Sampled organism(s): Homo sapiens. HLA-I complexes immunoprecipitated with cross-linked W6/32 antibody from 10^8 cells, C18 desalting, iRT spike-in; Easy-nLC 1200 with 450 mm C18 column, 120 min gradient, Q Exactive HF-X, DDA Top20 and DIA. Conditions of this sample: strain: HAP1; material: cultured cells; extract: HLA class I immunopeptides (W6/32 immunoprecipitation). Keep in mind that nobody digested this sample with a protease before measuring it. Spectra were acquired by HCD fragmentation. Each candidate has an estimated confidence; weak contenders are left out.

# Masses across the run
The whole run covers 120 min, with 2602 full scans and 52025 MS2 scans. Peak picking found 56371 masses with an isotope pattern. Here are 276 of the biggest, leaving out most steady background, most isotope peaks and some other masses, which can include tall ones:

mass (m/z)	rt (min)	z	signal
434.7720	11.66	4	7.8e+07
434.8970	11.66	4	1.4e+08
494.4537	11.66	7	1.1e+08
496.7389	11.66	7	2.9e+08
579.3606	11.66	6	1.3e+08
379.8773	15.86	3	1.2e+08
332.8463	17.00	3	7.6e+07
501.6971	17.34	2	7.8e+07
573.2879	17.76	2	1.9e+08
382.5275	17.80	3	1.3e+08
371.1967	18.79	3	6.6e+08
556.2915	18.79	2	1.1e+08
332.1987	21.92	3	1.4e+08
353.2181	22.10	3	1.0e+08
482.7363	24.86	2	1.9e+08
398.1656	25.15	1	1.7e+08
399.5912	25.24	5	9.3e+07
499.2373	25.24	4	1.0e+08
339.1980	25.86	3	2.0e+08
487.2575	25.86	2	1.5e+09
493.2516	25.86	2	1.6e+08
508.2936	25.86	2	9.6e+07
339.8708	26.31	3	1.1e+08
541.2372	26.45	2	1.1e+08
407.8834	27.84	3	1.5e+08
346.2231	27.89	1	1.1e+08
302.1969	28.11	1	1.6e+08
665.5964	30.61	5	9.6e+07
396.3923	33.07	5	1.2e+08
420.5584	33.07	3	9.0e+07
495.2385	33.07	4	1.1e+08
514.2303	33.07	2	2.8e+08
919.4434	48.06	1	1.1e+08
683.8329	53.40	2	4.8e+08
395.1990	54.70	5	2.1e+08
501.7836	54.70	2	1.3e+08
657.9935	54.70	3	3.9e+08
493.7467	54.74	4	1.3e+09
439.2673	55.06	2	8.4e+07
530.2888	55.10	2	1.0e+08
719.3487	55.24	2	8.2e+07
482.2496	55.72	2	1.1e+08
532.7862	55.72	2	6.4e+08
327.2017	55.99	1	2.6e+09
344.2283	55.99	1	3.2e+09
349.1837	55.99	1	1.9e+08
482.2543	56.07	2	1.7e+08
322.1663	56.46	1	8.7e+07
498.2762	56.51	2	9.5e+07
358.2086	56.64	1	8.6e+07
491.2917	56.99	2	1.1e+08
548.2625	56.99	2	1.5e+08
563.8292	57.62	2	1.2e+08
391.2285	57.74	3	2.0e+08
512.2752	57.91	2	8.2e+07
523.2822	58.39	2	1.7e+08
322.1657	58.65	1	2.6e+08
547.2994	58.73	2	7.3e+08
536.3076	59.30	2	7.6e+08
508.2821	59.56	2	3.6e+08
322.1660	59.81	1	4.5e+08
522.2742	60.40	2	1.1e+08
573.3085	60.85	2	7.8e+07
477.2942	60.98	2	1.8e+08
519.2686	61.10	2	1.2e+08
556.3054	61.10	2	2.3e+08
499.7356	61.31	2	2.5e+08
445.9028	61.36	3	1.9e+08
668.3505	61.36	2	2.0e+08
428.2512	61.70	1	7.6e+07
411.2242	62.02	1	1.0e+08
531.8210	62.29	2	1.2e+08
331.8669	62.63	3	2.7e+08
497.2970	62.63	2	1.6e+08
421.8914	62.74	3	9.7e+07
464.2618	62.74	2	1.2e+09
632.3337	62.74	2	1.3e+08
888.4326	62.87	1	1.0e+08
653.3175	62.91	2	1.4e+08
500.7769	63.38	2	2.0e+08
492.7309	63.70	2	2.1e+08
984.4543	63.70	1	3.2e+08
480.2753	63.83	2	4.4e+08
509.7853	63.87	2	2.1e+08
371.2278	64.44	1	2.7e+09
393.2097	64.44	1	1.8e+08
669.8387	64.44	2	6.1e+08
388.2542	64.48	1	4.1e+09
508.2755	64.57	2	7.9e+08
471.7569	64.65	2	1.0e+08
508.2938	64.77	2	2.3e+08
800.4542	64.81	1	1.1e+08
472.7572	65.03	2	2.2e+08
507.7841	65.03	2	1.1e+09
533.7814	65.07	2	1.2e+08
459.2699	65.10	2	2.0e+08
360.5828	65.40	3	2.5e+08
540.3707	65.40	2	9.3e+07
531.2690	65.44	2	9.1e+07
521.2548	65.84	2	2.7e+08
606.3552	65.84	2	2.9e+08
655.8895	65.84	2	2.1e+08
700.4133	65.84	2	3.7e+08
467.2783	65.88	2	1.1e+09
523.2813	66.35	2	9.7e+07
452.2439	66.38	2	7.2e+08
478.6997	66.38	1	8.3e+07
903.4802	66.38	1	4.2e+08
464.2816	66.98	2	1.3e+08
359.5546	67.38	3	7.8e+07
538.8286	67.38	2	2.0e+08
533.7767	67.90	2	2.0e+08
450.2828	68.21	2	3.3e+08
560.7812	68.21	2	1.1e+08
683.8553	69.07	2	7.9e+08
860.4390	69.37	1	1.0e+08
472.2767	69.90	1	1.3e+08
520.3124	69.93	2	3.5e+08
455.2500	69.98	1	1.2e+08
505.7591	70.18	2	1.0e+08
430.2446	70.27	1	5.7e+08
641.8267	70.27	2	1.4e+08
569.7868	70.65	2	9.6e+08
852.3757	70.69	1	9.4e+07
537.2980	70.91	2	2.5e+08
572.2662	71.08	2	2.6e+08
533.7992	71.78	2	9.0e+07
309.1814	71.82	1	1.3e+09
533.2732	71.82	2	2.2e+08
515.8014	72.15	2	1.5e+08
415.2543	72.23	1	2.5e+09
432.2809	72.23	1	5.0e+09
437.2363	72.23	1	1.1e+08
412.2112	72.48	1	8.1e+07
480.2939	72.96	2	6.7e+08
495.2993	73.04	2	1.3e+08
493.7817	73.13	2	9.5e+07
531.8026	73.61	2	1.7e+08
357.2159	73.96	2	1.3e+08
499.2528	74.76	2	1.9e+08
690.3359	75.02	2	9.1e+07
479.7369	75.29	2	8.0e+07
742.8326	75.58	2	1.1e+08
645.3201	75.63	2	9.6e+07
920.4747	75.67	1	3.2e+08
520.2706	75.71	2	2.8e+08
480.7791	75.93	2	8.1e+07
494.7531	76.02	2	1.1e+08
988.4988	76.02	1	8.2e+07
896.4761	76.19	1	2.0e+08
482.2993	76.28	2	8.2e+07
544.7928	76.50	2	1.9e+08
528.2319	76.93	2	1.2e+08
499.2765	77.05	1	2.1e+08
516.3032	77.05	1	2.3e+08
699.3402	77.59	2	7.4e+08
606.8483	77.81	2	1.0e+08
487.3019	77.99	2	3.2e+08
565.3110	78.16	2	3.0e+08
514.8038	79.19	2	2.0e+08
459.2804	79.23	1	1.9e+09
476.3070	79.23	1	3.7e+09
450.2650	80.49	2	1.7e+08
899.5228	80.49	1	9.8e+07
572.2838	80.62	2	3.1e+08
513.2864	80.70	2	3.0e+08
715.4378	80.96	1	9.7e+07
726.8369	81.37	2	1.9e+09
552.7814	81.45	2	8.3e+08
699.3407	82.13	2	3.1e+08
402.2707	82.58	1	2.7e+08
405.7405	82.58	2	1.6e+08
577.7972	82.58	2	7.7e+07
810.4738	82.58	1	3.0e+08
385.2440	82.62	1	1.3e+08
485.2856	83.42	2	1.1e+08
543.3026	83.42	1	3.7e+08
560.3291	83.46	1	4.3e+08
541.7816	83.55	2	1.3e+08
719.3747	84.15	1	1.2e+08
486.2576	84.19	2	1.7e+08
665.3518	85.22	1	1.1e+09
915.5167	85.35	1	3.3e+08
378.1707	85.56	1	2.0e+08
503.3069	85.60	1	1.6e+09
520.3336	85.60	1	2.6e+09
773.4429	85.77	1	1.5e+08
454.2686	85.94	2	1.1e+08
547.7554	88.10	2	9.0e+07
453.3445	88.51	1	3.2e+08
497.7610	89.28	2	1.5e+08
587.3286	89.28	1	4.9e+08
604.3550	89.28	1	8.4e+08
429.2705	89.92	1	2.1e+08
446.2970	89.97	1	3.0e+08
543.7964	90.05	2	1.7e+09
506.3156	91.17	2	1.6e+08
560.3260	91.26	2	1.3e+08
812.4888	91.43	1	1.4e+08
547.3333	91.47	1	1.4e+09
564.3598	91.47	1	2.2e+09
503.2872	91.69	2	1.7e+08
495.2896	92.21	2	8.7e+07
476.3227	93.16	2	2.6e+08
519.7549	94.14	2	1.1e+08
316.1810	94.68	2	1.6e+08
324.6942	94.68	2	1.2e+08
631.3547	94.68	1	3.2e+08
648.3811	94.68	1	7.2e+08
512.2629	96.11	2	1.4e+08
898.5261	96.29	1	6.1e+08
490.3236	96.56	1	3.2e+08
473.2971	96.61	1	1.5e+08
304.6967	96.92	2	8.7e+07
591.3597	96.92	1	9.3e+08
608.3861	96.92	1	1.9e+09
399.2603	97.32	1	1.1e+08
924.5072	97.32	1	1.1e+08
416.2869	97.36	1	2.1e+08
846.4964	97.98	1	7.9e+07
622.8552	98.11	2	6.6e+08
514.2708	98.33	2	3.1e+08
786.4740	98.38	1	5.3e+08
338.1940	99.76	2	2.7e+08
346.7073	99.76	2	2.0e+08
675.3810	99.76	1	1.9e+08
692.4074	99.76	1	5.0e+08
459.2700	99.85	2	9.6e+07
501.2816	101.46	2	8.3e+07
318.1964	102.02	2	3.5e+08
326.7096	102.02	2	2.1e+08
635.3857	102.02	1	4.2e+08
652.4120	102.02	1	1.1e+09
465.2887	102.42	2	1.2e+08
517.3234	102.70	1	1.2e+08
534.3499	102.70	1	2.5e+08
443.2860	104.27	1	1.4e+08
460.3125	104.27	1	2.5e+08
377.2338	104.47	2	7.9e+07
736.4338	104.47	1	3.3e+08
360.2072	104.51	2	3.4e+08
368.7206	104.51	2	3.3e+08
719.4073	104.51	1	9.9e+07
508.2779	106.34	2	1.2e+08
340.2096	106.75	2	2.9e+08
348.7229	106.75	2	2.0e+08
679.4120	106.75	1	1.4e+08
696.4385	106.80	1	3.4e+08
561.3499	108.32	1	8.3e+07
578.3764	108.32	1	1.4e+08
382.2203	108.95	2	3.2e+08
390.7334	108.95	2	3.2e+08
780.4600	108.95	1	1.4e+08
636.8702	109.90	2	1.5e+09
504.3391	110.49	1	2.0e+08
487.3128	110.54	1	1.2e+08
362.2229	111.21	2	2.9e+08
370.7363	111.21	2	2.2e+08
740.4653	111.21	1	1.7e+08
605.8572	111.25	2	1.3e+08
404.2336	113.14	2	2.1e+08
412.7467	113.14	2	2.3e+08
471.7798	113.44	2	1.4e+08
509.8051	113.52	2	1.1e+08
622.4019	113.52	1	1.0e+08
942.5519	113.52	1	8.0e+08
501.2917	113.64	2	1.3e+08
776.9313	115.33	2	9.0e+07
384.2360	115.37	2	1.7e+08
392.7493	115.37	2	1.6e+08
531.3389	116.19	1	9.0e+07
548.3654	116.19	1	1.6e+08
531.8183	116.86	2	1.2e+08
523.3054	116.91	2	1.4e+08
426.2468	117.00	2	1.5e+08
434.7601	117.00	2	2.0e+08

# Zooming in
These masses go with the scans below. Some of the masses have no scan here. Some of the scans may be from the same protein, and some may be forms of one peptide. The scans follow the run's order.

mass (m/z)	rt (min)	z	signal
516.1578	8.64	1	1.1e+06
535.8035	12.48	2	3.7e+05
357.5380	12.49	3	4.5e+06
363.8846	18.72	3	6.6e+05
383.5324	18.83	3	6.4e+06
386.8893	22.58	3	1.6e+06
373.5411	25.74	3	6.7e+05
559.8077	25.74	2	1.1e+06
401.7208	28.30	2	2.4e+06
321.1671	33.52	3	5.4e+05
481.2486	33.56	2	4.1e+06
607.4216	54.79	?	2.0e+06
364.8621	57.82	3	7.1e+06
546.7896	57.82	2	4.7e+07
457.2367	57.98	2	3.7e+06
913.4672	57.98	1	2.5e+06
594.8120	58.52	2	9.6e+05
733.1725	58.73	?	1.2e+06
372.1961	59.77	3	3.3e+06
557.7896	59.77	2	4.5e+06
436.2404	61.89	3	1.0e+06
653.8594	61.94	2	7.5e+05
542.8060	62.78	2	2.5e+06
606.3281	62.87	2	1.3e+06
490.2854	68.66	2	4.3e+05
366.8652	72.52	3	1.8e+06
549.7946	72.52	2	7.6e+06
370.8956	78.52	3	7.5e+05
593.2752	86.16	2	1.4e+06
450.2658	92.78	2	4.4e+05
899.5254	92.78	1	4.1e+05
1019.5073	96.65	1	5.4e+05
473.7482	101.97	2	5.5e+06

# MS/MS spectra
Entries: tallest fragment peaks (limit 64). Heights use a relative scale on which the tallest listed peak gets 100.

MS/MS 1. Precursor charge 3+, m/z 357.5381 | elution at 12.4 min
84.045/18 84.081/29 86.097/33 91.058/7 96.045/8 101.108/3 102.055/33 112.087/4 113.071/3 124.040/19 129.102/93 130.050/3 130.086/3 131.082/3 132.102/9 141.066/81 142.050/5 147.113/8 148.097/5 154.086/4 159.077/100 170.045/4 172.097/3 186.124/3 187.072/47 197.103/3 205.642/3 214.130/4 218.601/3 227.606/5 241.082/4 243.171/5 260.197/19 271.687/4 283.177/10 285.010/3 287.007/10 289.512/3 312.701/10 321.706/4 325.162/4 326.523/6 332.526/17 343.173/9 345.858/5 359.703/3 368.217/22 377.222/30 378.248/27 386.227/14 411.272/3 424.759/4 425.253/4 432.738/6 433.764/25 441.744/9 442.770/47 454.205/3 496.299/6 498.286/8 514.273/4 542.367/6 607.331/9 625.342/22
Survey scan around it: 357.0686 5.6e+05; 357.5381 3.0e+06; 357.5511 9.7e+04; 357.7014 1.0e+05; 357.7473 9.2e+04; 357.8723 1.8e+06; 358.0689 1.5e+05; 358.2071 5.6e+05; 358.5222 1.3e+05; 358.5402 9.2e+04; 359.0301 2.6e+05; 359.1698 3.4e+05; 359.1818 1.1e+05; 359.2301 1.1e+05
Peaks accounted for: {"132.102": "y1+ +L", "260.197": "y2+ +K", "542.367": "y5+ +PGK", "271.687": "y5++", "378.248": "y7++ +GR", "442.770": "y8++ +E", "187.072": "b2+ +GE", "243.171": "y2-NH3+", "433.764": "y8-H2O++", "498.286": "y9-H2O++", "159.077": "a2+", "283.177": "int PGK", "325.162": "int EGR-H2O", "343.173": "int EGR", "411.272": "int PGKK", "84.045": "imm. E-H2O", "84.081": "imm. K-NH3", "86.097": "imm. L/I", "101.108": "imm. K", "102.055": "imm. E", "112.087": "imm. R-NH3"}
Plausible peptides:
#1 GEEGRPGKKL, probability 0.99
Source protein: Chromodomain-helicase-DNA-binding protein 4 (CHD4, Q14839)

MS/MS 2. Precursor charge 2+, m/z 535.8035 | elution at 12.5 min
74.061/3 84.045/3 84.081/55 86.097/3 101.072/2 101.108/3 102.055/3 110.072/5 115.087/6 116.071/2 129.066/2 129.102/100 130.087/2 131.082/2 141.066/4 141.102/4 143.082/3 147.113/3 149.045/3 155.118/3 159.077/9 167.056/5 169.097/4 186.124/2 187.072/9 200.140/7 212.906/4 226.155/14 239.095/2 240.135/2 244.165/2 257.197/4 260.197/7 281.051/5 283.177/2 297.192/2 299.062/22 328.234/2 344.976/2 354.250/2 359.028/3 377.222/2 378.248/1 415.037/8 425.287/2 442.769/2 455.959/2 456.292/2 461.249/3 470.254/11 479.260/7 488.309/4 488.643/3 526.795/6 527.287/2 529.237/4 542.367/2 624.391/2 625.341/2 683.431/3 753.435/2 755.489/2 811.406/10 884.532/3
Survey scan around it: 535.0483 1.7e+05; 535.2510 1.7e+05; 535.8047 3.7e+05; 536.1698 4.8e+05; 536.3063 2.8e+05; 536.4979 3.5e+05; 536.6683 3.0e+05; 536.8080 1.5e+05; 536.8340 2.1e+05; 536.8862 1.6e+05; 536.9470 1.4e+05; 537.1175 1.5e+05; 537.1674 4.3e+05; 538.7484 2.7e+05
Same neutral mass as scan 1, in a different charge state and at about the same time. The peaks in common include scan 1's b2+, y2+, y5+, y7++ and y8++.
Peaks accounted for: {"260.197": "y2+ +KL", "542.367": "y5+ +PGK", "755.489": "y7+ +GR", "378.248": "y7++", "884.532": "y8+ +E", "442.769": "y8++", "187.072": "b2+ +GE", "529.237": "b5+ +EGR", "811.406": "b8+ +PGK", "470.254": "b9++ +K", "461.249": "b9-H2O++", "159.077": "a2+", "526.795": "precursor-H2O++", "527.287": "precursor-NH3++", "84.045": "imm. E-H2O", "84.081": "imm. K-NH3", "86.097": "imm. L/I", "101.108": "imm. K", "102.055": "imm. E"}
Plausible peptides:
#1 GEEGRPGKKL, probability 0.98
Source protein: Chromodomain-helicase-DNA-binding protein 4 (CHD4, Q14839)

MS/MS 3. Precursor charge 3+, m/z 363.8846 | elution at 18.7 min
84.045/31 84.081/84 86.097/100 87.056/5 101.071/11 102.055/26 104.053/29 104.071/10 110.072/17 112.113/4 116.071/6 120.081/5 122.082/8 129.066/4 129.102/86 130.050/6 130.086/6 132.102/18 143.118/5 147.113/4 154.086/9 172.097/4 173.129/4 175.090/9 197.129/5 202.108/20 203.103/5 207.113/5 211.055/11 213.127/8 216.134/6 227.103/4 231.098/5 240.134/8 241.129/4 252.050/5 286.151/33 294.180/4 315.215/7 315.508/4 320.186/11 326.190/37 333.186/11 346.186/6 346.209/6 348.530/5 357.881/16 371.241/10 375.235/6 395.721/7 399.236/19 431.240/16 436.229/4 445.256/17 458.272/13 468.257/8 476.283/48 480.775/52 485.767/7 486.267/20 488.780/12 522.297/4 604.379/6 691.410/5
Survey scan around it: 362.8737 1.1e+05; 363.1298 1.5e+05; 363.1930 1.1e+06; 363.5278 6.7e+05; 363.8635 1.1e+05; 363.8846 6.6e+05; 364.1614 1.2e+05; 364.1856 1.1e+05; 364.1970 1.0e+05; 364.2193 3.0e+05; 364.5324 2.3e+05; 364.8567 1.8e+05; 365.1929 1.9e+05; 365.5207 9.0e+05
Peaks accounted for: {"132.102": "y1+ +L", "375.235": "y3+ +RS", "476.283": "y4+ +T", "604.379": "y5+ +K", "691.410": "y6+ +S", "346.209": "y6++", "286.151": "b2+ +RE", "399.236": "b3+ +L", "486.267": "b4+ +S", "458.272": "y4-H2O+", "294.180": "y5-NH3++", "468.257": "b4-H2O+", "371.241": "a3+", "357.881": "precursor-H2O+++", "84.045": "imm. E-H2O", "84.081": "imm. K-NH3", "86.097": "imm. L/I", "102.055": "imm. E"}
Plausible peptides:
#1 RELSKTRSL, probability 0.99
Source protein: TRIO and F-actin-binding protein (TRIOBP, Q9H2D6)

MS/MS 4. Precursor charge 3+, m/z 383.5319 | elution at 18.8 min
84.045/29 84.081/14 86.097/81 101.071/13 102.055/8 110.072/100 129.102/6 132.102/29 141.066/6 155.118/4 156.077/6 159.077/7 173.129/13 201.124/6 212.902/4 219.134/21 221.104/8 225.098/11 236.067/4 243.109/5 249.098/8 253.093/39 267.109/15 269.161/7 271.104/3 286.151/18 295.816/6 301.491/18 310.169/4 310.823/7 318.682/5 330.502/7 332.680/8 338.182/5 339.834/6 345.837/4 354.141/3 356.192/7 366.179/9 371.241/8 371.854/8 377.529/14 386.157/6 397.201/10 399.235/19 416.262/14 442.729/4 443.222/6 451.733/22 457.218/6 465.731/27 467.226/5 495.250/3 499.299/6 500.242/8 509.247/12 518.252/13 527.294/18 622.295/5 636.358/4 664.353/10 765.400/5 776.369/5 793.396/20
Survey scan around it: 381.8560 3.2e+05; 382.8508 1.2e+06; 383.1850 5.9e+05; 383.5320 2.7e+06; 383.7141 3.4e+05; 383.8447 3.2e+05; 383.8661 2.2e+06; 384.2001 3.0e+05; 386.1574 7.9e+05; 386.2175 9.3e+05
Peaks accounted for: {"132.102": "y1+ +L", "219.134": "y2+ +S", "356.192": "y3+ +H", "622.295": "y5+ +HE", "286.151": "b2+ +RE", "399.235": "b3+ +L", "527.294": "b4+ +Q", "664.353": "b5+ +H", "332.680": "b5++", "793.396": "b6+ +E", "397.201": "b6++", "465.731": "b7++ +H", "509.247": "b8++ +S", "201.124": "y2-H2O+", "338.182": "y3-H2O+", "467.226": "y4-H2O+", "776.369": "b6-NH3+", "457.218": "b7-NH3++", "500.242": "b8-H2O++", "371.241": "a3+", "499.299": "a4+", "636.358": "a5+", "765.400": "a6+", "377.529": "precursor-H2O+++", "225.098": "int HS", "249.098": "int HE-H2O", "267.109": "int HE", "354.141": "int EHS", "84.045": "imm. E-H2O", "86.097": "imm. L/I", "101.071": "imm. Q", "102.055": "imm. E", "110.072": "imm. H"}
Plausible peptides:
#1 RELQHEHSL, probability 0.99
Source protein: Protocadherin Fat 1 (FAT1, Q14517)

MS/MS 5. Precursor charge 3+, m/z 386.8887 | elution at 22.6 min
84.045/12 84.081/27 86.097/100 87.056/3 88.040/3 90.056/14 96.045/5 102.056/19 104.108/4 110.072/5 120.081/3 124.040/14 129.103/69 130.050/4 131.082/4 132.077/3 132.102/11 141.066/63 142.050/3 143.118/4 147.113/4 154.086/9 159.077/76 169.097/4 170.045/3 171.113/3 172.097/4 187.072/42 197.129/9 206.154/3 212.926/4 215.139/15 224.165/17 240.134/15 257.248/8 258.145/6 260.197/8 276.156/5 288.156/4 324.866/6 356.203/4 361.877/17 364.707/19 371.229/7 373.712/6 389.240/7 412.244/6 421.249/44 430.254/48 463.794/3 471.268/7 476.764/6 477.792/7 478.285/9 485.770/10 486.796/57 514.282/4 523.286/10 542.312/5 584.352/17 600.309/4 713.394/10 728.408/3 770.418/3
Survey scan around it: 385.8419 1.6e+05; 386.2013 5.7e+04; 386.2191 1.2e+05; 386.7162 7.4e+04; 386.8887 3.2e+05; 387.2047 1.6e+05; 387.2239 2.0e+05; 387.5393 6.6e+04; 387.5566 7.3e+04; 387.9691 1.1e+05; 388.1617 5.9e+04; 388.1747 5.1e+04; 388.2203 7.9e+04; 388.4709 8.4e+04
Peaks accounted for: {"132.102": "y1+ +L", "260.197": "y2+ +K", "389.240": "y3+ +E", "430.254": "y7++", "486.796": "y8++ +I", "324.866": "y8+++", "187.072": "b2+ +GE", "770.418": "b7+", "514.282": "b9++ +EK", "371.229": "y3-H2O+", "421.249": "y7-H2O++", "477.792": "y8-H2O++", "478.285": "y8-NH3++", "542.312": "y9-H2O++", "159.077": "a2+", "240.134": "int EK-H2O", "258.145": "int EK", "471.268": "int ARKD", "84.045": "imm. E-H2O", "84.081": "imm. K-NH3", "86.097": "imm. L/I", "88.040": "imm. D", "102.056": "imm. E"}
Plausible peptides:
#1 GEIARKDEKL, probability 0.99
Source protein: NADH dehydrogenase [ubiquinone] 1 alpha subcomplex assembly factor 4 (NDUFAF4, Q9P032)

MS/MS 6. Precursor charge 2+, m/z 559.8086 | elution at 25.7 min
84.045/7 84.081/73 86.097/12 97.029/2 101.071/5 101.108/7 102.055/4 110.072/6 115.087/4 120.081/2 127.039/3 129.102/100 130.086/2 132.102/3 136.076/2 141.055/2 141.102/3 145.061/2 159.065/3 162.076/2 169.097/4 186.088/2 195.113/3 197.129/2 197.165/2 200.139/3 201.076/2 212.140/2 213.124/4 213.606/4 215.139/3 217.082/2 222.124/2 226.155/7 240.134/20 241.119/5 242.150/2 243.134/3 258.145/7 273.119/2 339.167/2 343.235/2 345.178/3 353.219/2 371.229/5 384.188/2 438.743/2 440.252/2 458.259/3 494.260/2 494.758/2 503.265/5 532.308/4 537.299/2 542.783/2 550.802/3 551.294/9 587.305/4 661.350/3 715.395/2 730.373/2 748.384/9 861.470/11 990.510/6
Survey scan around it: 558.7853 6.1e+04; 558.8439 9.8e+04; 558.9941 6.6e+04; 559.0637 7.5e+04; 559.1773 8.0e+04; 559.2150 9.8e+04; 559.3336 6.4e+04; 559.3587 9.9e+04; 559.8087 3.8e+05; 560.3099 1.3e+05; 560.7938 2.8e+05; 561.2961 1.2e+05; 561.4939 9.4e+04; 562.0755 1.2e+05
Peaks accounted for: {"132.102": "y1+ +L", "532.308": "y5+", "661.350": "y6+ +E", "748.384": "y7+ +S", "861.470": "y8+ +L", "990.510": "y9+ +E", "258.145": "b2+ +KE", "371.229": "b3+ +L", "458.259": "b4+ +S", "587.305": "b5+ +E", "715.395": "b6+ +K", "494.260": "b9++ +SGQ", "242.150": "y2-H2O+", "243.134": "y2-NH3+", "730.373": "y7-H2O+", "240.134": "b2-H2O+", "241.119": "b2-NH3+", "353.219": "b3-H2O+", "440.252": "b4-H2O+", "101.108": "a1+", "343.235": "a3+", "550.802": "precursor-H2O++", "551.294": "precursor-NH3++", "273.119": "int SGQ", "345.178": "int SEK", "84.045": "imm. E-H2O", "84.081": "imm. K-NH3", "86.097": "imm. L/I", "101.071": "imm. Q", "102.055": "imm. E"}
Plausible peptides:
#1 KELSEKSGQL, probability 0.99
Source protein: Kinesin-like protein KIF7 (KIF7, Q2M1P5)

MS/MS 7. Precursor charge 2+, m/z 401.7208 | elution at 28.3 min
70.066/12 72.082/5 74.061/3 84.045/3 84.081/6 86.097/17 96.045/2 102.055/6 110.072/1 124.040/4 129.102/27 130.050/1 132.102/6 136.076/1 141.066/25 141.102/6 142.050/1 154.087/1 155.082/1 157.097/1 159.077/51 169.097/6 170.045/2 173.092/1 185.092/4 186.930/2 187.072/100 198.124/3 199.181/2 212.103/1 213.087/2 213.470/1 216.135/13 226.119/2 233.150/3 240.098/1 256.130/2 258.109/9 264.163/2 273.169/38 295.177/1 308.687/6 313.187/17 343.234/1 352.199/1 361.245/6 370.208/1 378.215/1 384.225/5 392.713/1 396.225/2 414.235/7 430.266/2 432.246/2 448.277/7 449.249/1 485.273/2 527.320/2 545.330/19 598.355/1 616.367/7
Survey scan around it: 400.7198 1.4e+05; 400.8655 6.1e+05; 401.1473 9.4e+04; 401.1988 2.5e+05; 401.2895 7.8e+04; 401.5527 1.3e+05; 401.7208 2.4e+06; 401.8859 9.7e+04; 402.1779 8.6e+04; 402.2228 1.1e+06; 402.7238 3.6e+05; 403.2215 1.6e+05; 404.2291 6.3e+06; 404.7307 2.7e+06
Peaks accounted for: {"132.102": "y1+ +L", "233.150": "y2+ +T", "361.245": "y3+ +K", "448.277": "y4+ +S", "545.330": "y5+ +P", "273.169": "y5++", "616.367": "y6+ +A", "308.687": "y6++", "187.072": "b2+ +GE", "258.109": "b3+ +A", "343.234": "y3-H2O+", "430.266": "y4-H2O+", "527.320": "y5-H2O+", "264.163": "y5-H2O++", "598.355": "y6-H2O+", "240.098": "b3-H2O+", "159.077": "a2+", "392.713": "precursor-H2O++", "141.102": "int AP-CO", "157.097": "int PS-CO", "169.097": "int AP", "185.092": "int PS", "198.124": "int SK-H2O", "216.135": "int SK", "256.130": "int APS", "295.177": "int PSK-H2O", "313.187": "int PSK", "384.225": "int APSK", "414.235": "int PSKT", "70.066": "imm. P", "74.061": "imm. T", "84.045": "imm. E-H2O", "84.081": "imm. K-NH3", "86.097": "imm. L/I", "102.055": "imm. E"}
Plausible peptides:
#1 GEAPSKTL, probability 0.99
Source protein: PRELI domain-containing protein 1, mitochondrial (PRELID1, Q9Y255)

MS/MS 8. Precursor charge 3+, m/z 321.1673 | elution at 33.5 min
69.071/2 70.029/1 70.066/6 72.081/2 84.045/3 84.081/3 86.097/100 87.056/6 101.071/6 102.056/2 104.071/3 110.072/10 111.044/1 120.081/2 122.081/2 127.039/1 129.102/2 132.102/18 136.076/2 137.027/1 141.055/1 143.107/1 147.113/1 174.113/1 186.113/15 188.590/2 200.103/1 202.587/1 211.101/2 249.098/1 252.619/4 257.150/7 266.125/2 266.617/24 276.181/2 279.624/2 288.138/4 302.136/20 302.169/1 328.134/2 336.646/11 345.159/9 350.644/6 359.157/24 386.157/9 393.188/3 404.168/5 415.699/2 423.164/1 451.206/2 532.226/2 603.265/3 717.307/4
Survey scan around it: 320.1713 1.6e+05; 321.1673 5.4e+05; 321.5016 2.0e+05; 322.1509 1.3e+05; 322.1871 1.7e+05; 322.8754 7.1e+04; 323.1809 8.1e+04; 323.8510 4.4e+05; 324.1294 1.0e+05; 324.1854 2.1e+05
Peaks accounted for: {"132.102": "y1+ +L", "404.168": "b3+ +HEH", "202.587": "b3++", "532.226": "b4+ +Q", "266.617": "b4++", "603.265": "b5+ +A", "302.136": "b5++", "717.307": "b6+ +N", "359.157": "b6++", "415.699": "b7++ +L", "249.098": "b2-H2O+", "386.157": "b3-H2O+", "350.644": "b6-NH3++", "200.103": "int QA", "266.125": "int HQ", "451.206": "int HQAN", "84.045": "imm. E-H2O", "86.097": "imm. L/I", "87.056": "imm. N", "101.071": "imm. Q", "102.056": "imm. E", "110.072": "imm. H"}
Plausible peptides:
#1 HEHQANLL, probability 0.99
Source protein: Splicing factor, proline- and glutamine-rich (SFPQ, P23246)

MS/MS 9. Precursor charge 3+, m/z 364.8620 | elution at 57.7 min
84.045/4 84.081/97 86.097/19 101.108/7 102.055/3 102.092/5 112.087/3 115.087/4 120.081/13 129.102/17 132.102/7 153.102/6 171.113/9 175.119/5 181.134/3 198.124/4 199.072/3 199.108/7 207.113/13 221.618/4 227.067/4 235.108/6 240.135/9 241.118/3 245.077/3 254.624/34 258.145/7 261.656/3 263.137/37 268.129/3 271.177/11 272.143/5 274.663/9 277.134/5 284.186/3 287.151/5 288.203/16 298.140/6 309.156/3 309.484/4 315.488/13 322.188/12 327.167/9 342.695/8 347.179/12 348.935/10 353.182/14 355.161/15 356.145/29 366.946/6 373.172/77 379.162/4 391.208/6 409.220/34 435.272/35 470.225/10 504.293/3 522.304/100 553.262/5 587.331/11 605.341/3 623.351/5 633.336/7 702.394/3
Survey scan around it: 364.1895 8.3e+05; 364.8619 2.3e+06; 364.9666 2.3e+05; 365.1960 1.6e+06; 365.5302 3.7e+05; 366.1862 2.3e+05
Peaks accounted for: {"132.102": "y1+ +L", "288.203": "y2+ +R", "435.272": "y3+ +F", "522.304": "y4+ +S", "261.656": "y4++", "623.351": "y5+ +T", "258.145": "b2+ +KE", "373.172": "b3+ +D", "470.225": "b4+ +P", "271.177": "y2-NH3+", "504.293": "y4-H2O+", "605.341": "y5-H2O+", "702.394": "y6-H2O+", "240.135": "b2-H2O+", "241.118": "b2-NH3+", "355.161": "b3-H2O+", "356.145": "b3-NH3+", "553.262": "b5-H2O+", "277.134": "b5-H2O++", "101.108": "a1+", "171.113": "int PT-CO", "199.108": "int PT", "207.113": "int SF-CO", "227.067": "int ED-H2O", "235.108": "int SF", "245.077": "int ED", "391.208": "int SFR", "84.045": "imm. E-H2O", "84.081": "imm. K-NH3", "86.097": "imm. L/I", "102.055": "imm. E", "112.087": "imm. R-NH3", "120.081": "imm. F"}
Plausible peptides:
#1 KEDPTSFRL, probability 0.99
Source protein: Protein transport protein Sec23B (SEC23B, Q15437)

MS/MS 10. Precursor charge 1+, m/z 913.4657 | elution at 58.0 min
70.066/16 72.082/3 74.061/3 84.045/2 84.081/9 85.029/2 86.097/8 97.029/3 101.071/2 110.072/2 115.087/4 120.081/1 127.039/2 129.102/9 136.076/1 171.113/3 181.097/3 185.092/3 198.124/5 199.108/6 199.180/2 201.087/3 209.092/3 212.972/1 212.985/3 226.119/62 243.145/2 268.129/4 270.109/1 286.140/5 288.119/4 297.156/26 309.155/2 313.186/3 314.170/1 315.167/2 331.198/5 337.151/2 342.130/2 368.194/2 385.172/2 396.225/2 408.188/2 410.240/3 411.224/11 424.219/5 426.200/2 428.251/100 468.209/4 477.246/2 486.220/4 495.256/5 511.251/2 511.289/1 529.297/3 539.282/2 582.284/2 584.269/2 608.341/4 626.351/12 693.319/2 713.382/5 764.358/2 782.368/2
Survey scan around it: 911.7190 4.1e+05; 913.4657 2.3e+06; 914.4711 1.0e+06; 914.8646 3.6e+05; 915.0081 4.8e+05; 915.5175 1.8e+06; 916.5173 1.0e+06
Peaks accounted for: {"331.198": "y3+ +QAL", "428.251": "y4+ +P", "529.297": "y5+ +T", "626.351": "y6+ +P", "713.382": "y7+ +S", "201.087": "b2+ +AE", "288.119": "b3+ +S", "385.172": "b4+ +P", "486.220": "b5+ +T", "782.368": "b8+ +PQA", "313.186": "y3-H2O+", "410.240": "y4-H2O+", "411.224": "y4-NH3+", "511.289": "y5-H2O+", "608.341": "y6-H2O+", "468.209": "b5-H2O+", "693.319": "b7-H2O+", "764.358": "b8-H2O+", "171.113": "int PT-CO", "181.097": "int PT-H2O", "185.092": "int SP", "198.124": "int PQ-CO", "199.108": "int PT", "226.119": "int PQ", "268.129": "int SPT-H2O", "286.140": "int SPT", "297.156": "int PQA", "424.219": "int PTPQ", "495.256": "int PTPQA", "70.066": "imm. P", "74.061": "imm. T", "84.045": "imm. E-H2O", "86.097": "imm. L/I", "101.071": "imm. Q"}
Plausible peptides:
#1 AESPTPQAL, probability 0.99
Source protein: Uroporphyrinogen-III synthase (Mgu, P10746)

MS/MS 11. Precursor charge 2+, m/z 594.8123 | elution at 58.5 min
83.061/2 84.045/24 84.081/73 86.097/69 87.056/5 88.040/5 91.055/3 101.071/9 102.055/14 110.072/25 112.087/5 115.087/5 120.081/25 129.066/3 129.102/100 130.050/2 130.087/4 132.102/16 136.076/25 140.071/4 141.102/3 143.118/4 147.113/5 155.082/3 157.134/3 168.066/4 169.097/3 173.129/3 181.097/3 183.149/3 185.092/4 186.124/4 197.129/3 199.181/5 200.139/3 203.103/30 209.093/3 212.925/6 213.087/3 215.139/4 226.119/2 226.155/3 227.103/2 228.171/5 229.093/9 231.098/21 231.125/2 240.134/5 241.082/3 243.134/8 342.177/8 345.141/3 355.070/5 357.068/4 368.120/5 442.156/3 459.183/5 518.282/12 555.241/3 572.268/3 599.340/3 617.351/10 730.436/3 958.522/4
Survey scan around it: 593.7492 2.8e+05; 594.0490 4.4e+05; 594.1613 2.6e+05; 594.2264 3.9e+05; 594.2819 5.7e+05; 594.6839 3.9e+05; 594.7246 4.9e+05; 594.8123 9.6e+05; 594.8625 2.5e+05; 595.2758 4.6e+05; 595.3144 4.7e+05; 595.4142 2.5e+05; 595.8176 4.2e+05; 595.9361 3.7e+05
Peaks accounted for: {"132.102": "y1+ +L", "518.282": "y4+ +KEE", "617.351": "y5+ +V", "730.436": "y6+ +I", "958.522": "y8+ +NN", "231.098": "b2+ +TE", "345.141": "b3+ +N", "459.183": "b4+ +N", "572.268": "b5+ +I", "243.134": "y2-H2O+", "599.340": "y5-H2O+", "213.087": "b2-H2O+", "442.156": "b4-NH3+", "555.241": "b5-NH3+", "203.103": "a2+", "342.177": "int NNI", "84.045": "imm. E-H2O", "84.081": "imm. K-NH3", "86.097": "imm. L/I", "87.056": "imm. N", "102.055": "imm. E"}
Plausible peptides:
#1 TENNIVKEEL, probability 0.99
Source protein: Prefoldin subunit 6 (PFDN6, O15212)

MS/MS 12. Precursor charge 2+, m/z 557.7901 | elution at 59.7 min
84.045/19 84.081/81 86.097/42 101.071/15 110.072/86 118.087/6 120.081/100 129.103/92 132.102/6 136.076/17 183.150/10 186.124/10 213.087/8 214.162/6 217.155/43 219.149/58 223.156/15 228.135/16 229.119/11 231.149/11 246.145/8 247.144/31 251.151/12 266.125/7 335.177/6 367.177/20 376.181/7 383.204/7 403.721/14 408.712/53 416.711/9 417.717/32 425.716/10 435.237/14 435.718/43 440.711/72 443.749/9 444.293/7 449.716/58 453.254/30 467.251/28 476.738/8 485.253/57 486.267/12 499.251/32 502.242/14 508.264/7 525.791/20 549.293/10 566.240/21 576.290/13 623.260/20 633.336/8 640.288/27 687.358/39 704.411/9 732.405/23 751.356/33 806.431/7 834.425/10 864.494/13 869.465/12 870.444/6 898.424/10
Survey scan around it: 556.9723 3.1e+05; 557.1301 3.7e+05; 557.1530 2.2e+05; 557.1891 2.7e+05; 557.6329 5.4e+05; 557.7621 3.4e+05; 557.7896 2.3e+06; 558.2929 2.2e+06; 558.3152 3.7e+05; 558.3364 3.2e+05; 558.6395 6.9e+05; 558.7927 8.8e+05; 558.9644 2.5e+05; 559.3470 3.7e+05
Peaks accounted for: {"118.087": "y1+ +V", "217.155": "y2+ +V", "566.240": "b4+", "623.260": "b5+ +G", "751.356": "b6+ +K", "376.181": "b6++", "898.424": "b7+ +F", "449.716": "b7++", "499.251": "b8++ +V", "502.242": "b4-CH4SO+", "687.358": "b6-CH4SO+", "367.177": "b6-H2O++", "834.425": "b7-CH4SO+", "440.711": "b7-H2O++", "525.791": "precursor-CH4SO++", "84.081": "imm. K-NH3", "120.081": "imm. F"}
Plausible peptides:
#1 RM(+15.99)FDGKFVV, probability 0.99
Source protein: Serine/threonine-protein kinase Kist (UHMK1, Q8TAS1)

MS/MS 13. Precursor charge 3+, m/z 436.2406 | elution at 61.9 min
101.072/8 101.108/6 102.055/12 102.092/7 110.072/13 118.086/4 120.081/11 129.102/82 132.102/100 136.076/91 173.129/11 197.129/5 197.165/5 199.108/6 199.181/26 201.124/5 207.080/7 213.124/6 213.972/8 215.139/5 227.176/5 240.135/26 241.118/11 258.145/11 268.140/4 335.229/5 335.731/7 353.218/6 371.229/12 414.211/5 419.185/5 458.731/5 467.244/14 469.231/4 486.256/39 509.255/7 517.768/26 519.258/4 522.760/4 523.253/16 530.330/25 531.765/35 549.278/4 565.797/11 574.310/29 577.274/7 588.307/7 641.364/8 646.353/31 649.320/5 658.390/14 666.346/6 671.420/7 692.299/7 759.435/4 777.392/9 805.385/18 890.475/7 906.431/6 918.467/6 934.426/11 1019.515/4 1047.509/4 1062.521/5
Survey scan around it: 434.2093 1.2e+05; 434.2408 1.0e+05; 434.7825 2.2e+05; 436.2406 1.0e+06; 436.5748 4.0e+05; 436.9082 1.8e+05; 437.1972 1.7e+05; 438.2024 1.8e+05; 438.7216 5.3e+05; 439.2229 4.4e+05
Peaks accounted for: {"132.102": "y1+ +L", "530.330": "y4+ +REL", "658.390": "y5+ +Q", "258.145": "b2+ +KE", "371.229": "b3+ +I", "486.256": "b4+ +D", "649.320": "b5+ +Y", "467.244": "b7++ +QR", "1062.521": "b8+ +E", "531.765": "b8++", "588.307": "b9++ +L", "227.176": "y2-H2O+", "641.364": "y5-NH3+", "918.467": "y7-H2O+", "240.135": "b2-H2O+", "241.118": "b2-NH3+", "353.218": "b3-H2O+", "469.231": "b4-NH3+", "458.731": "b7-NH3++", "522.760": "b8-H2O++", "523.253": "b8-NH3++", "101.108": "a1+", "414.211": "int QRE", "577.274": "int YQRE", "101.072": "imm. Q", "102.055": "imm. E", "136.076": "imm. Y"}
Plausible peptides:
#1 KEIDYQRELL, probability 0.99
Source protein: U3 small nucleolar RNA-associated protein 15 homolog (UTP15, Q8TED0)

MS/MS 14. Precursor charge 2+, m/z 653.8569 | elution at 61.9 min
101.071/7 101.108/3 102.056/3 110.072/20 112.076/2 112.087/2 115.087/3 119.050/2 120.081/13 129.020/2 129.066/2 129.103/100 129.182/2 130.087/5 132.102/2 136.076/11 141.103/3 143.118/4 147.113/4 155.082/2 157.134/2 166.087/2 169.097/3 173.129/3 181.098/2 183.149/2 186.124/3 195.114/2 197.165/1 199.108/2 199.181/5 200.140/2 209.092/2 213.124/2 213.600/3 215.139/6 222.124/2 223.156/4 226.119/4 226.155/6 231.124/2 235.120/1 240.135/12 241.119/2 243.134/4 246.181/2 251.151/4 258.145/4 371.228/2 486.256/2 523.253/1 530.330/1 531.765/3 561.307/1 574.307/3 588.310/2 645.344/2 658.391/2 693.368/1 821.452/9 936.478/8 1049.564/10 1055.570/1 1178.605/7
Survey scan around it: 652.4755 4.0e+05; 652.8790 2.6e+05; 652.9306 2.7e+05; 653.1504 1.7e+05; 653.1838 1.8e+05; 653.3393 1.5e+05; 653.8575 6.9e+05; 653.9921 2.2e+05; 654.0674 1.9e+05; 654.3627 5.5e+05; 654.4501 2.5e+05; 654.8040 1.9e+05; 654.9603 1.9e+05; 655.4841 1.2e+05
Same neutral mass as scan 13, at another charge and at about the same time. Recurring here: scan 13's b2+, b3+, b4+, b8++, b9++, y1+, y4+ and y5+.
Peaks accounted for: {"132.102": "y1+ +L", "530.330": "y4+ +REL", "658.391": "y5+ +Q", "821.452": "y6+ +Y", "936.478": "y7+ +D", "1049.564": "y8+ +I", "1178.605": "y9+ +E", "258.145": "b2+ +KE", "371.228": "b3+ +I", "486.256": "b4+ +D", "531.765": "b8++", "588.310": "b9++ +L", "240.135": "b2-H2O+", "241.119": "b2-NH3+", "523.253": "b8-NH3++", "101.108": "a1+", "645.344": "precursor-NH3++", "101.071": "imm. Q", "102.056": "imm. E", "112.087": "imm. R-NH3", "136.076": "imm. Y"}
Plausible peptides:
#1 KEIDYQRELL, probability 0.99
Source protein: U3 small nucleolar RNA-associated protein 15 homolog (UTP15, Q8TED0)

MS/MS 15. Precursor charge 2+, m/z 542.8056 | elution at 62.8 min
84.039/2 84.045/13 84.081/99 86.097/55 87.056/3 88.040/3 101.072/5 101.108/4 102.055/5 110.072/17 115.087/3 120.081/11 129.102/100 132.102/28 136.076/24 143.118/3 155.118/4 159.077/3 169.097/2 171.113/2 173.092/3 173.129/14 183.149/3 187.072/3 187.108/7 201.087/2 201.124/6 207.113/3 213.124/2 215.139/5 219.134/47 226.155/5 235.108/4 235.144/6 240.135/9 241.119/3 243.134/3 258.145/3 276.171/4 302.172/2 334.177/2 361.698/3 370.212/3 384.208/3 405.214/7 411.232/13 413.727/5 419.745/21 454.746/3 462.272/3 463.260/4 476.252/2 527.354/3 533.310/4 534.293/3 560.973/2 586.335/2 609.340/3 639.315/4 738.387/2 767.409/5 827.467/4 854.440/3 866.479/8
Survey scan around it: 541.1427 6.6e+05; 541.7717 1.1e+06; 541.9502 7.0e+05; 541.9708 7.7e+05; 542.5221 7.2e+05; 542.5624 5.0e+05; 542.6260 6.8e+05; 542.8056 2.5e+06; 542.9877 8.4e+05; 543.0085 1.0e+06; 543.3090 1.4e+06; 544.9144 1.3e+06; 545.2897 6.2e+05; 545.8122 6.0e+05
Peaks accounted for: {"132.102": "y1+ +L", "219.134": "y2+ +S", "827.467": "y7+", "258.145": "b2+ +KE", "405.214": "b3+ +F", "533.310": "b4+ +K", "767.409": "b6+ +AY", "384.208": "b6++", "866.479": "b7+ +V", "201.124": "y2-H2O+", "463.260": "y4-H2O+", "240.135": "b2-H2O+", "241.119": "b2-NH3+", "586.335": "b5-H2O+", "101.108": "a1+", "534.293": "precursor-NH3++", "334.177": "int AYV", "462.272": "int KAYV", "476.252": "int EFKA", "84.045": "imm. E-H2O", "84.081": "imm. K-NH3", "86.097": "imm. L/I", "102.055": "imm. E", "120.081": "imm. F", "136.076": "imm. Y"}
Plausible peptides:
#1 KEFKAYVSL, probability 0.99
Source protein: Chromodomain-helicase-DNA-binding protein 4 (CHD4, Q14839) (or a close relative)

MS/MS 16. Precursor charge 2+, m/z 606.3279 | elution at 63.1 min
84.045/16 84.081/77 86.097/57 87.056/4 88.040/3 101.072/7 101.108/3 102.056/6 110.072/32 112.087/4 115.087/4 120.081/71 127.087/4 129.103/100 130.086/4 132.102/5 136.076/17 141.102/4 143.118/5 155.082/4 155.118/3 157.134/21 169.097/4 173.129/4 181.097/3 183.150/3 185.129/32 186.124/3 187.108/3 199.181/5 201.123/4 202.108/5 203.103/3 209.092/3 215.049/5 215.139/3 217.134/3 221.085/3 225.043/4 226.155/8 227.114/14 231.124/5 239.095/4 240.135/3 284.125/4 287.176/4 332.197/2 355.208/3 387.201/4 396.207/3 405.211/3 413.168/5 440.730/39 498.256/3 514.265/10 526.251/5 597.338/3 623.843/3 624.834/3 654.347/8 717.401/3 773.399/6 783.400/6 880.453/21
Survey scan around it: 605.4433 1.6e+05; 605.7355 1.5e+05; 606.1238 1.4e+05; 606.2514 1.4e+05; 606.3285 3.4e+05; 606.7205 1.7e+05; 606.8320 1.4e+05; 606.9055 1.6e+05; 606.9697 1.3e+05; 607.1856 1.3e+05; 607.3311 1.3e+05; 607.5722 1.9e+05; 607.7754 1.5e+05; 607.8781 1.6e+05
Peaks accounted for: {"227.114": "y2+ +HA", "355.208": "y3+ +K", "597.338": "y5+ +EL", "783.400": "y7+ +GE", "880.453": "y8+ +P", "440.730": "y8++", "514.265": "y9++ +F", "185.129": "b2+ +AL", "332.197": "b3+ +F", "157.134": "a2+", "127.087": "int PG-CO", "155.082": "int PG", "284.125": "int PGE", "413.168": "int PGEE", "526.251": "int PGEEL", "654.347": "int PGEELK", "84.045": "imm. E-H2O", "84.081": "imm. K-NH3", "86.097": "imm. L/I", "101.108": "imm. K", "102.056": "imm. E", "110.072": "imm. H", "120.081": "imm. F"}
Plausible peptides:
#1 ALFPGEELKHA, probability 0.99
Source protein: Krueppel-like factor 5 (KLF5, Q13887)

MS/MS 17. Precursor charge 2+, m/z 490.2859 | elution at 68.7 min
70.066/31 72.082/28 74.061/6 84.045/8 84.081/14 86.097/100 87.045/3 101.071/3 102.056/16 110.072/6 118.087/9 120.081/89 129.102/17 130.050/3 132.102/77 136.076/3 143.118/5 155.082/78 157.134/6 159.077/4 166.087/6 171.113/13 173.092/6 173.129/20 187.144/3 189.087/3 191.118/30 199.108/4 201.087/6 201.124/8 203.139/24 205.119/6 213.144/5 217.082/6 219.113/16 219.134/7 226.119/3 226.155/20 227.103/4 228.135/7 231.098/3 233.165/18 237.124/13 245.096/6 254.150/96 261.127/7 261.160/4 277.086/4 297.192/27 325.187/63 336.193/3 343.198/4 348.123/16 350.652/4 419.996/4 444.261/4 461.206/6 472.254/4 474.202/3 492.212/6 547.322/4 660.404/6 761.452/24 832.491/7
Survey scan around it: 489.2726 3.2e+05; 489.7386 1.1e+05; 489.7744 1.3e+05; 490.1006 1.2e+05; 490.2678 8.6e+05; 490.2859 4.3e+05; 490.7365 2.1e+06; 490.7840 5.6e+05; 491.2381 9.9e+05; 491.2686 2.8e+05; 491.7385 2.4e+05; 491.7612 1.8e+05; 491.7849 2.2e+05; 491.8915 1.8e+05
Peaks accounted for: {"132.102": "y1+ +L", "219.134": "y2+ +S", "547.322": "y5+ +RTA", "660.404": "y6+ +I", "761.452": "y7+ +T", "832.491": "y8+ +A", "219.113": "b2+ +FA", "201.124": "y2-H2O+", "191.118": "a2+", "74.061": "imm. T", "86.097": "imm. L/I", "120.081": "imm. F"}
Plausible peptides:
#1 FATIRTASL, probability 0.95
Source protein: Serine/threonine-protein kinase TAO1 (TAOK1, Q7L7X3) (or a close relative)

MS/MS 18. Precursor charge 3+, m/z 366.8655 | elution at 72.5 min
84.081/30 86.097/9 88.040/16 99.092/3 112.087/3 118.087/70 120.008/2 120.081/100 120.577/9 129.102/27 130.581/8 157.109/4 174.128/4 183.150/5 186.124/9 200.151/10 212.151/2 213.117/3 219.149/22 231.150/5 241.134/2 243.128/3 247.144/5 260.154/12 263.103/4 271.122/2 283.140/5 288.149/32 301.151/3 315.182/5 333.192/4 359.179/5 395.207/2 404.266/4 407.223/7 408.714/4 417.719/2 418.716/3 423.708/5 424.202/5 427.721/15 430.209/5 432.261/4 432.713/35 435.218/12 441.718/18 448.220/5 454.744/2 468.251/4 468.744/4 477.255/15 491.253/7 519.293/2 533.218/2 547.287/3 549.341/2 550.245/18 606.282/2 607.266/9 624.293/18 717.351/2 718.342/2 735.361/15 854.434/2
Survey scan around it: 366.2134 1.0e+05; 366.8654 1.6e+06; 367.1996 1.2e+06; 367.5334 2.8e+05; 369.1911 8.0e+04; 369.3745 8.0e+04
Compared with scan 12, this peptide measures about 15.99 Da lighter. The peaks in common include scan 12's y1+. Shifted by that mass, divided by the ion's charge: scan 12's b4+ to 550.245, b5+ to 607.266, b6+ to 735.361, b7++ to 441.718, b8++ to 491.253.
Peaks accounted for: {"118.087": "y1+ +V", "549.341": "y5+", "288.149": "b2+ +RM", "435.218": "b3+ +F", "550.245": "b4+ +D", "607.266": "b5+ +G", "735.361": "b6+ +K", "441.718": "b7++ +F", "491.253": "b8++ +V", "271.122": "b2-NH3+", "533.218": "b4-NH3+", "717.351": "b6-H2O+", "718.342": "b6-NH3+", "359.179": "b6-H2O++", "432.713": "b7-H2O++", "260.154": "a2+", "407.223": "a3+", "186.124": "int GK", "219.149": "int FV-CO", "247.144": "int FV", "263.103": "int FD", "301.151": "int DGK", "333.192": "int GKF", "432.261": "int GKFV", "448.220": "int FDGK", "84.081": "imm. K-NH3", "88.040": "imm. D", "112.087": "imm. R-NH3", "120.081": "imm. F"}
Plausible peptides:
#1 RMFDGKFVV, probability 0.99
Source protein: Serine/threonine-protein kinase Kist (UHMK1, Q8TAS1)

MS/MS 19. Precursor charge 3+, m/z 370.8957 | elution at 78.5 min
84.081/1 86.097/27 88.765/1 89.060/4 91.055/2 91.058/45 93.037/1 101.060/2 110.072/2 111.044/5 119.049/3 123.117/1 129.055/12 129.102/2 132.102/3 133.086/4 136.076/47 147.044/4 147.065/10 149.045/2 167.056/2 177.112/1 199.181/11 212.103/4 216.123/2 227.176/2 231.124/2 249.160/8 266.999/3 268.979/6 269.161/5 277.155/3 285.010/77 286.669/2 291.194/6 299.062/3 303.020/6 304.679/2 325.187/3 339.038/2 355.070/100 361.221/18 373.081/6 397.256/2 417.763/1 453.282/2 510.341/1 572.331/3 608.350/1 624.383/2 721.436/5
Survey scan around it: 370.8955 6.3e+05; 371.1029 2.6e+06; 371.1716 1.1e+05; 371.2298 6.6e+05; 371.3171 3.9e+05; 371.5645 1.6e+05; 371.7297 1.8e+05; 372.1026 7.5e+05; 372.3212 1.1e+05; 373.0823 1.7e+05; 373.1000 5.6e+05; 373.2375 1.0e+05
Peaks accounted for: {"132.102": "y1+ +L", "269.161": "y2+ +H", "397.256": "y3+ +K", "510.341": "y4+ +I", "624.383": "y5+ +N", "721.436": "y6+ +P", "361.221": "y6++", "417.763": "y7++ +I", "277.155": "b2+ +YL", "249.160": "a2+", "325.187": "int IPN", "453.282": "int PNIK", "84.081": "imm. K-NH3", "86.097": "imm. L/I", "110.072": "imm. H", "136.076": "imm. Y"}
Plausible peptides:
#1 YLIPNIKHL, probability 0.99
Source protein: DmX-like protein 2 (DMXL2, Q8TDJ6)

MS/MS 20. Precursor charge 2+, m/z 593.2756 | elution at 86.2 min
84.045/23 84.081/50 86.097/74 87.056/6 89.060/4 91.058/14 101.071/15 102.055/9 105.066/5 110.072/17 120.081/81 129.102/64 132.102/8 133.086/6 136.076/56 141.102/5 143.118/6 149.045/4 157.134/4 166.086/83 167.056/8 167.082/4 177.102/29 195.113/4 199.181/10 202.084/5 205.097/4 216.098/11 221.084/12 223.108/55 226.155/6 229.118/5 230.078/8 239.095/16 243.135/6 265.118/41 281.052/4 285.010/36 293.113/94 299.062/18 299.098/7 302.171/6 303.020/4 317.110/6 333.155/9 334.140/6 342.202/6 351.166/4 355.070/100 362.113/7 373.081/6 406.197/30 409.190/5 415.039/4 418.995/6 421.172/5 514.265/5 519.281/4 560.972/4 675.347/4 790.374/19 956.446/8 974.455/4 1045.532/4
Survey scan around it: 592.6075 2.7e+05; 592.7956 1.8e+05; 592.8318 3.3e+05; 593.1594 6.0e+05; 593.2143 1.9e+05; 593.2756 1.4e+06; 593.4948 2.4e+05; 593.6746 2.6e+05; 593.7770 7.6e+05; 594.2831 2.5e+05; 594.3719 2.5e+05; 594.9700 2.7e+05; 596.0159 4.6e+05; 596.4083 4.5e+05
Peaks accounted for: {"166.086": "y1+ +F", "223.108": "y2+ +G", "351.166": "y3+ +Q", "293.113": "b2+ +YE", "406.197": "b3+ +I", "519.281": "b4+ +I", "205.097": "y2-H2O+", "333.155": "y3-H2O+", "334.140": "y3-NH3+", "421.172": "y4-NH3+", "265.118": "a2+", "202.084": "int NS", "216.098": "int SQ", "229.118": "int ID", "230.078": "int DN", "243.135": "int EI", "299.098": "int DNS-H2O", "317.110": "int DNS", "342.202": "int IID", "84.045": "imm. E-H2O", "86.097": "imm. L/I", "87.056": "imm. N", "101.071": "imm. Q", "102.055": "imm. E", "120.081": "imm. F", "136.076": "imm. Y"}
Plausible peptides:
#1 YEIIDNSQGF, probability 0.99
Source protein: Phosphoserine aminotransferase (PSAT1, Q9Y617)

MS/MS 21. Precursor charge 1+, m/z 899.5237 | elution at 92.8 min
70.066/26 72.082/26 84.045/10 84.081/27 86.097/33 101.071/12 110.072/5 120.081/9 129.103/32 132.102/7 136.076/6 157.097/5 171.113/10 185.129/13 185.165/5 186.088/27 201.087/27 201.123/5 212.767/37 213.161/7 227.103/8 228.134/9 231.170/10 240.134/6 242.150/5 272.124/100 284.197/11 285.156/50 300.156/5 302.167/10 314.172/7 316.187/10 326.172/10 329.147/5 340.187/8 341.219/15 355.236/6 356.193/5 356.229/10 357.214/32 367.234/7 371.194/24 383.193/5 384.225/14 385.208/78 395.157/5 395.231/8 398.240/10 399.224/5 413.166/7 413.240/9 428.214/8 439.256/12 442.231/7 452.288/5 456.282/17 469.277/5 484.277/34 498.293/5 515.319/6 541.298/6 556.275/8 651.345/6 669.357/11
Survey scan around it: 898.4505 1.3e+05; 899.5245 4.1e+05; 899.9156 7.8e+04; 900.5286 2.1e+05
Peaks accounted for: {"132.102": "y1+ +L", "231.170": "y2+ +V", "515.319": "y5+ +VGQ", "201.087": "b2+ +AE", "272.124": "b3+ +A", "385.208": "b4+ +L", "484.277": "b5+ +V", "541.298": "b6+ +G", "669.357": "b7+ +Q", "213.161": "y2-H2O+", "341.219": "y3-H2O+", "398.240": "y4-H2O+", "399.224": "y4-NH3+", "498.293": "y5-NH3+", "651.345": "b7-H2O+", "357.214": "a4+", "456.282": "a5+", "284.197": "int ALV", "285.156": "int VGQ", "314.172": "int EAL", "384.225": "int VGQV", "413.240": "int EALV", "72.082": "imm. V", "84.045": "imm. E-H2O", "86.097": "imm. L/I", "101.071": "imm. Q"}
Plausible peptides:
#1 AEALVGQVL, probability 0.95
Source protein: Conserved oligomeric Golgi complex subunit 2 (COG2, Q14746)

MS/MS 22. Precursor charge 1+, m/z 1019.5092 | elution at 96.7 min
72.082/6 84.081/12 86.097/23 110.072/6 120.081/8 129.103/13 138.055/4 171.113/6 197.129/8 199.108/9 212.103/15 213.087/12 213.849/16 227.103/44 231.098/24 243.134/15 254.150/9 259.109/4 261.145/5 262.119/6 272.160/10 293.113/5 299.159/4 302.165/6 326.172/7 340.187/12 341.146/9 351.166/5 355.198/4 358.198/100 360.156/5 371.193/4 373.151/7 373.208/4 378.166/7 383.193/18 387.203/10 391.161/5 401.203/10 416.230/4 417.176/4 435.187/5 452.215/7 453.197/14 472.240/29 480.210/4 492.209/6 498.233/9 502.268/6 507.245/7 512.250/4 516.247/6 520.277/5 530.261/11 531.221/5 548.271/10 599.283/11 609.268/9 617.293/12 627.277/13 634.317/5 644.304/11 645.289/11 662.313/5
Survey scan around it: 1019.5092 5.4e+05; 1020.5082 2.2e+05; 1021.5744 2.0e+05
Peaks accounted for: {"261.145": "y2+ +EI", "358.198": "y3+ +P", "472.240": "y4+ +N", "171.113": "b2+ +GL", "272.160": "b3+ +T", "401.203": "b4+ +E", "548.271": "b5+ +F", "662.313": "b6+ +N", "243.134": "y2-H2O+", "340.187": "y3-H2O+", "383.193": "b4-H2O+", "530.261": "b5-H2O+", "644.304": "b6-H2O+", "645.289": "b6-NH3+", "373.208": "a4+", "520.277": "a5+", "634.317": "a6+", "341.146": "int NPE", "360.156": "int TEF-H2O", "373.151": "int EFN-H2O", "378.166": "int TEF", "391.161": "int EFN", "492.209": "int TEFN", "86.097": "imm. L/I", "120.081": "imm. F"}
Plausible peptides:
#1 GLTEFNPEI, probability 0.99
Source protein: RCC1-like G exchanging factor-like protein (RCC1L, Q96I51)

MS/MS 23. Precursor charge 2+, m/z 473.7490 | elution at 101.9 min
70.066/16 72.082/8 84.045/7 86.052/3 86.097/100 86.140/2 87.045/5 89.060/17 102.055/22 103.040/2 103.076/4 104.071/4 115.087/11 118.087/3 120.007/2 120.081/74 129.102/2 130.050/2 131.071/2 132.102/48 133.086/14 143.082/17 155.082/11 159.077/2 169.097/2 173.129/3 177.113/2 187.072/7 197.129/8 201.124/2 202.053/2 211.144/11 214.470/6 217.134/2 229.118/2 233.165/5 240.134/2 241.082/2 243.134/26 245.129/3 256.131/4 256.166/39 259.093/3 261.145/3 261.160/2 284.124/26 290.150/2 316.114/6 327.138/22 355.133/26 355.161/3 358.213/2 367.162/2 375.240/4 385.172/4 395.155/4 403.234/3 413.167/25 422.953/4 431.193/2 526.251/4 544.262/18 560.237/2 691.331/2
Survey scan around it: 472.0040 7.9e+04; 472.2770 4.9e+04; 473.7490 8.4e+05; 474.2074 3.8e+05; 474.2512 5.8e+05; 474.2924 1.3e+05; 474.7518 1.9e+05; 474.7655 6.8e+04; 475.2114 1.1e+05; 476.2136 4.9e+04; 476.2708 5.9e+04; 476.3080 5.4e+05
Peaks accounted for: {"132.102": "y1+ +L", "261.145": "y2+ +E", "544.262": "y5+ +PGE", "691.331": "y6+ +F", "143.082": "b2+ +AA", "256.166": "b3+ +L", "403.234": "b4+ +F", "243.134": "y2-H2O+", "526.251": "y5-H2O+", "115.087": "a2+", "375.240": "a4+", "155.082": "int PG", "159.077": "int GE-CO", "187.072": "int GE", "217.134": "int FP-CO", "233.165": "int LF-CO", "241.082": "int EE-H2O", "245.129": "int FP", "259.093": "int EE", "261.160": "int LF", "284.124": "int PGE", "316.114": "int GEE", "358.213": "int LFP", "413.167": "int PGEE", "431.193": "int FPGE", "70.066": "imm. P", "84.045": "imm. E-H2O", "86.097": "imm. L/I", "102.055": "imm. E", "120.081": "imm. F"}
Plausible peptides:
#1 AALFPGEEL, probability 0.95
Source protein: Krueppel-like factor 5 (KLF5, Q13887)

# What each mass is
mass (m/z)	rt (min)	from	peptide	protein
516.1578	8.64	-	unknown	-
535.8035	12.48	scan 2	GEEGRPGKKL	CHD4
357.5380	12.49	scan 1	GEEGRPGKKL	CHD4
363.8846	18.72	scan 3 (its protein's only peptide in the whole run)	RELSKTRSL	TRIOBP (rests on one peptide)
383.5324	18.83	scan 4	RELQHEHSL	FAT1
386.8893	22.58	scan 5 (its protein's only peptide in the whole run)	GEIARKDEKL	NDUFAF4 (rests on one peptide)
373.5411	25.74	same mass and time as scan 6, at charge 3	KELSEKSGQL	KIF7
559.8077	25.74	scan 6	KELSEKSGQL	KIF7
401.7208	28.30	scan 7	GEAPSKTL	PRELID1
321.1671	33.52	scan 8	HEHQANLL	SFPQ
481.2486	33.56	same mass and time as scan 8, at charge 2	HEHQANLL	SFPQ
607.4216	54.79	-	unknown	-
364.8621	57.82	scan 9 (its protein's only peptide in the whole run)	KEDPTSFRL	SEC23B (rests on one peptide)
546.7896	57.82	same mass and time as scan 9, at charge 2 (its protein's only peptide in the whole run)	KEDPTSFRL	SEC23B (rests on one peptide)
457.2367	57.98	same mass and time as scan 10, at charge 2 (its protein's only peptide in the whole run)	AESPTPQAL	Mgu (rests on one peptide)
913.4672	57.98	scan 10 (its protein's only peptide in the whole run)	AESPTPQAL	Mgu (rests on one peptide)
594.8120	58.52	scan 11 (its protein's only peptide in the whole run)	TENNIVKEEL	PFDN6 (rests on one peptide)
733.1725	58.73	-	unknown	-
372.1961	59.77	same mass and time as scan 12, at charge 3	RM(+15.99)FDGKFVV	UHMK1
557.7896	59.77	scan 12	RM(+15.99)FDGKFVV	UHMK1
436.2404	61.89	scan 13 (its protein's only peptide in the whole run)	KEIDYQRELL	UTP15 (rests on one peptide)
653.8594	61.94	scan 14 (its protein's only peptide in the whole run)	KEIDYQRELL	UTP15 (rests on one peptide)
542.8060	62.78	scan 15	KEFKAYVSL	CHD4 (or a close relative)
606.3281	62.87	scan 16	ALFPGEELKHA	KLF5
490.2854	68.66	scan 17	FATIRTASL	TAOK1 (or a close relative)
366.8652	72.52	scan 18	RMFDGKFVV	UHMK1
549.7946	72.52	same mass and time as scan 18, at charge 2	RMFDGKFVV	UHMK1
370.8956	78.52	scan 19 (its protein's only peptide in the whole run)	YLIPNIKHL	DMXL2 (rests on one peptide)
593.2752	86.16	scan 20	YEIIDNSQGF	PSAT1
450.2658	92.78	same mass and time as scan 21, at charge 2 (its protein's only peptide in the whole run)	AEALVGQVL	COG2 (rests on one peptide)
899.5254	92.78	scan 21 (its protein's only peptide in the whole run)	AEALVGQVL	COG2 (rests on one peptide)
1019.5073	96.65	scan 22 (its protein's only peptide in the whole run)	GLTEFNPEI	RCC1L (rests on one peptide)
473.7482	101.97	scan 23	AALFPGEEL	KLF5

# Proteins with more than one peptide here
- Scans 1, 2 and 15: 2 peptides of Chromodomain-helicase-DNA-binding protein 4 (CHD4, Q14839). These scans cover residues 680-689 and 1454-1462 of its 1912 residues. 1 of the peptides could also come from a close relative.
- Scans 16 and 23: 2 peptides of Krueppel-like factor 5 (KLF5, Q13887). These scans cover residues 43-54 of its 457 residues.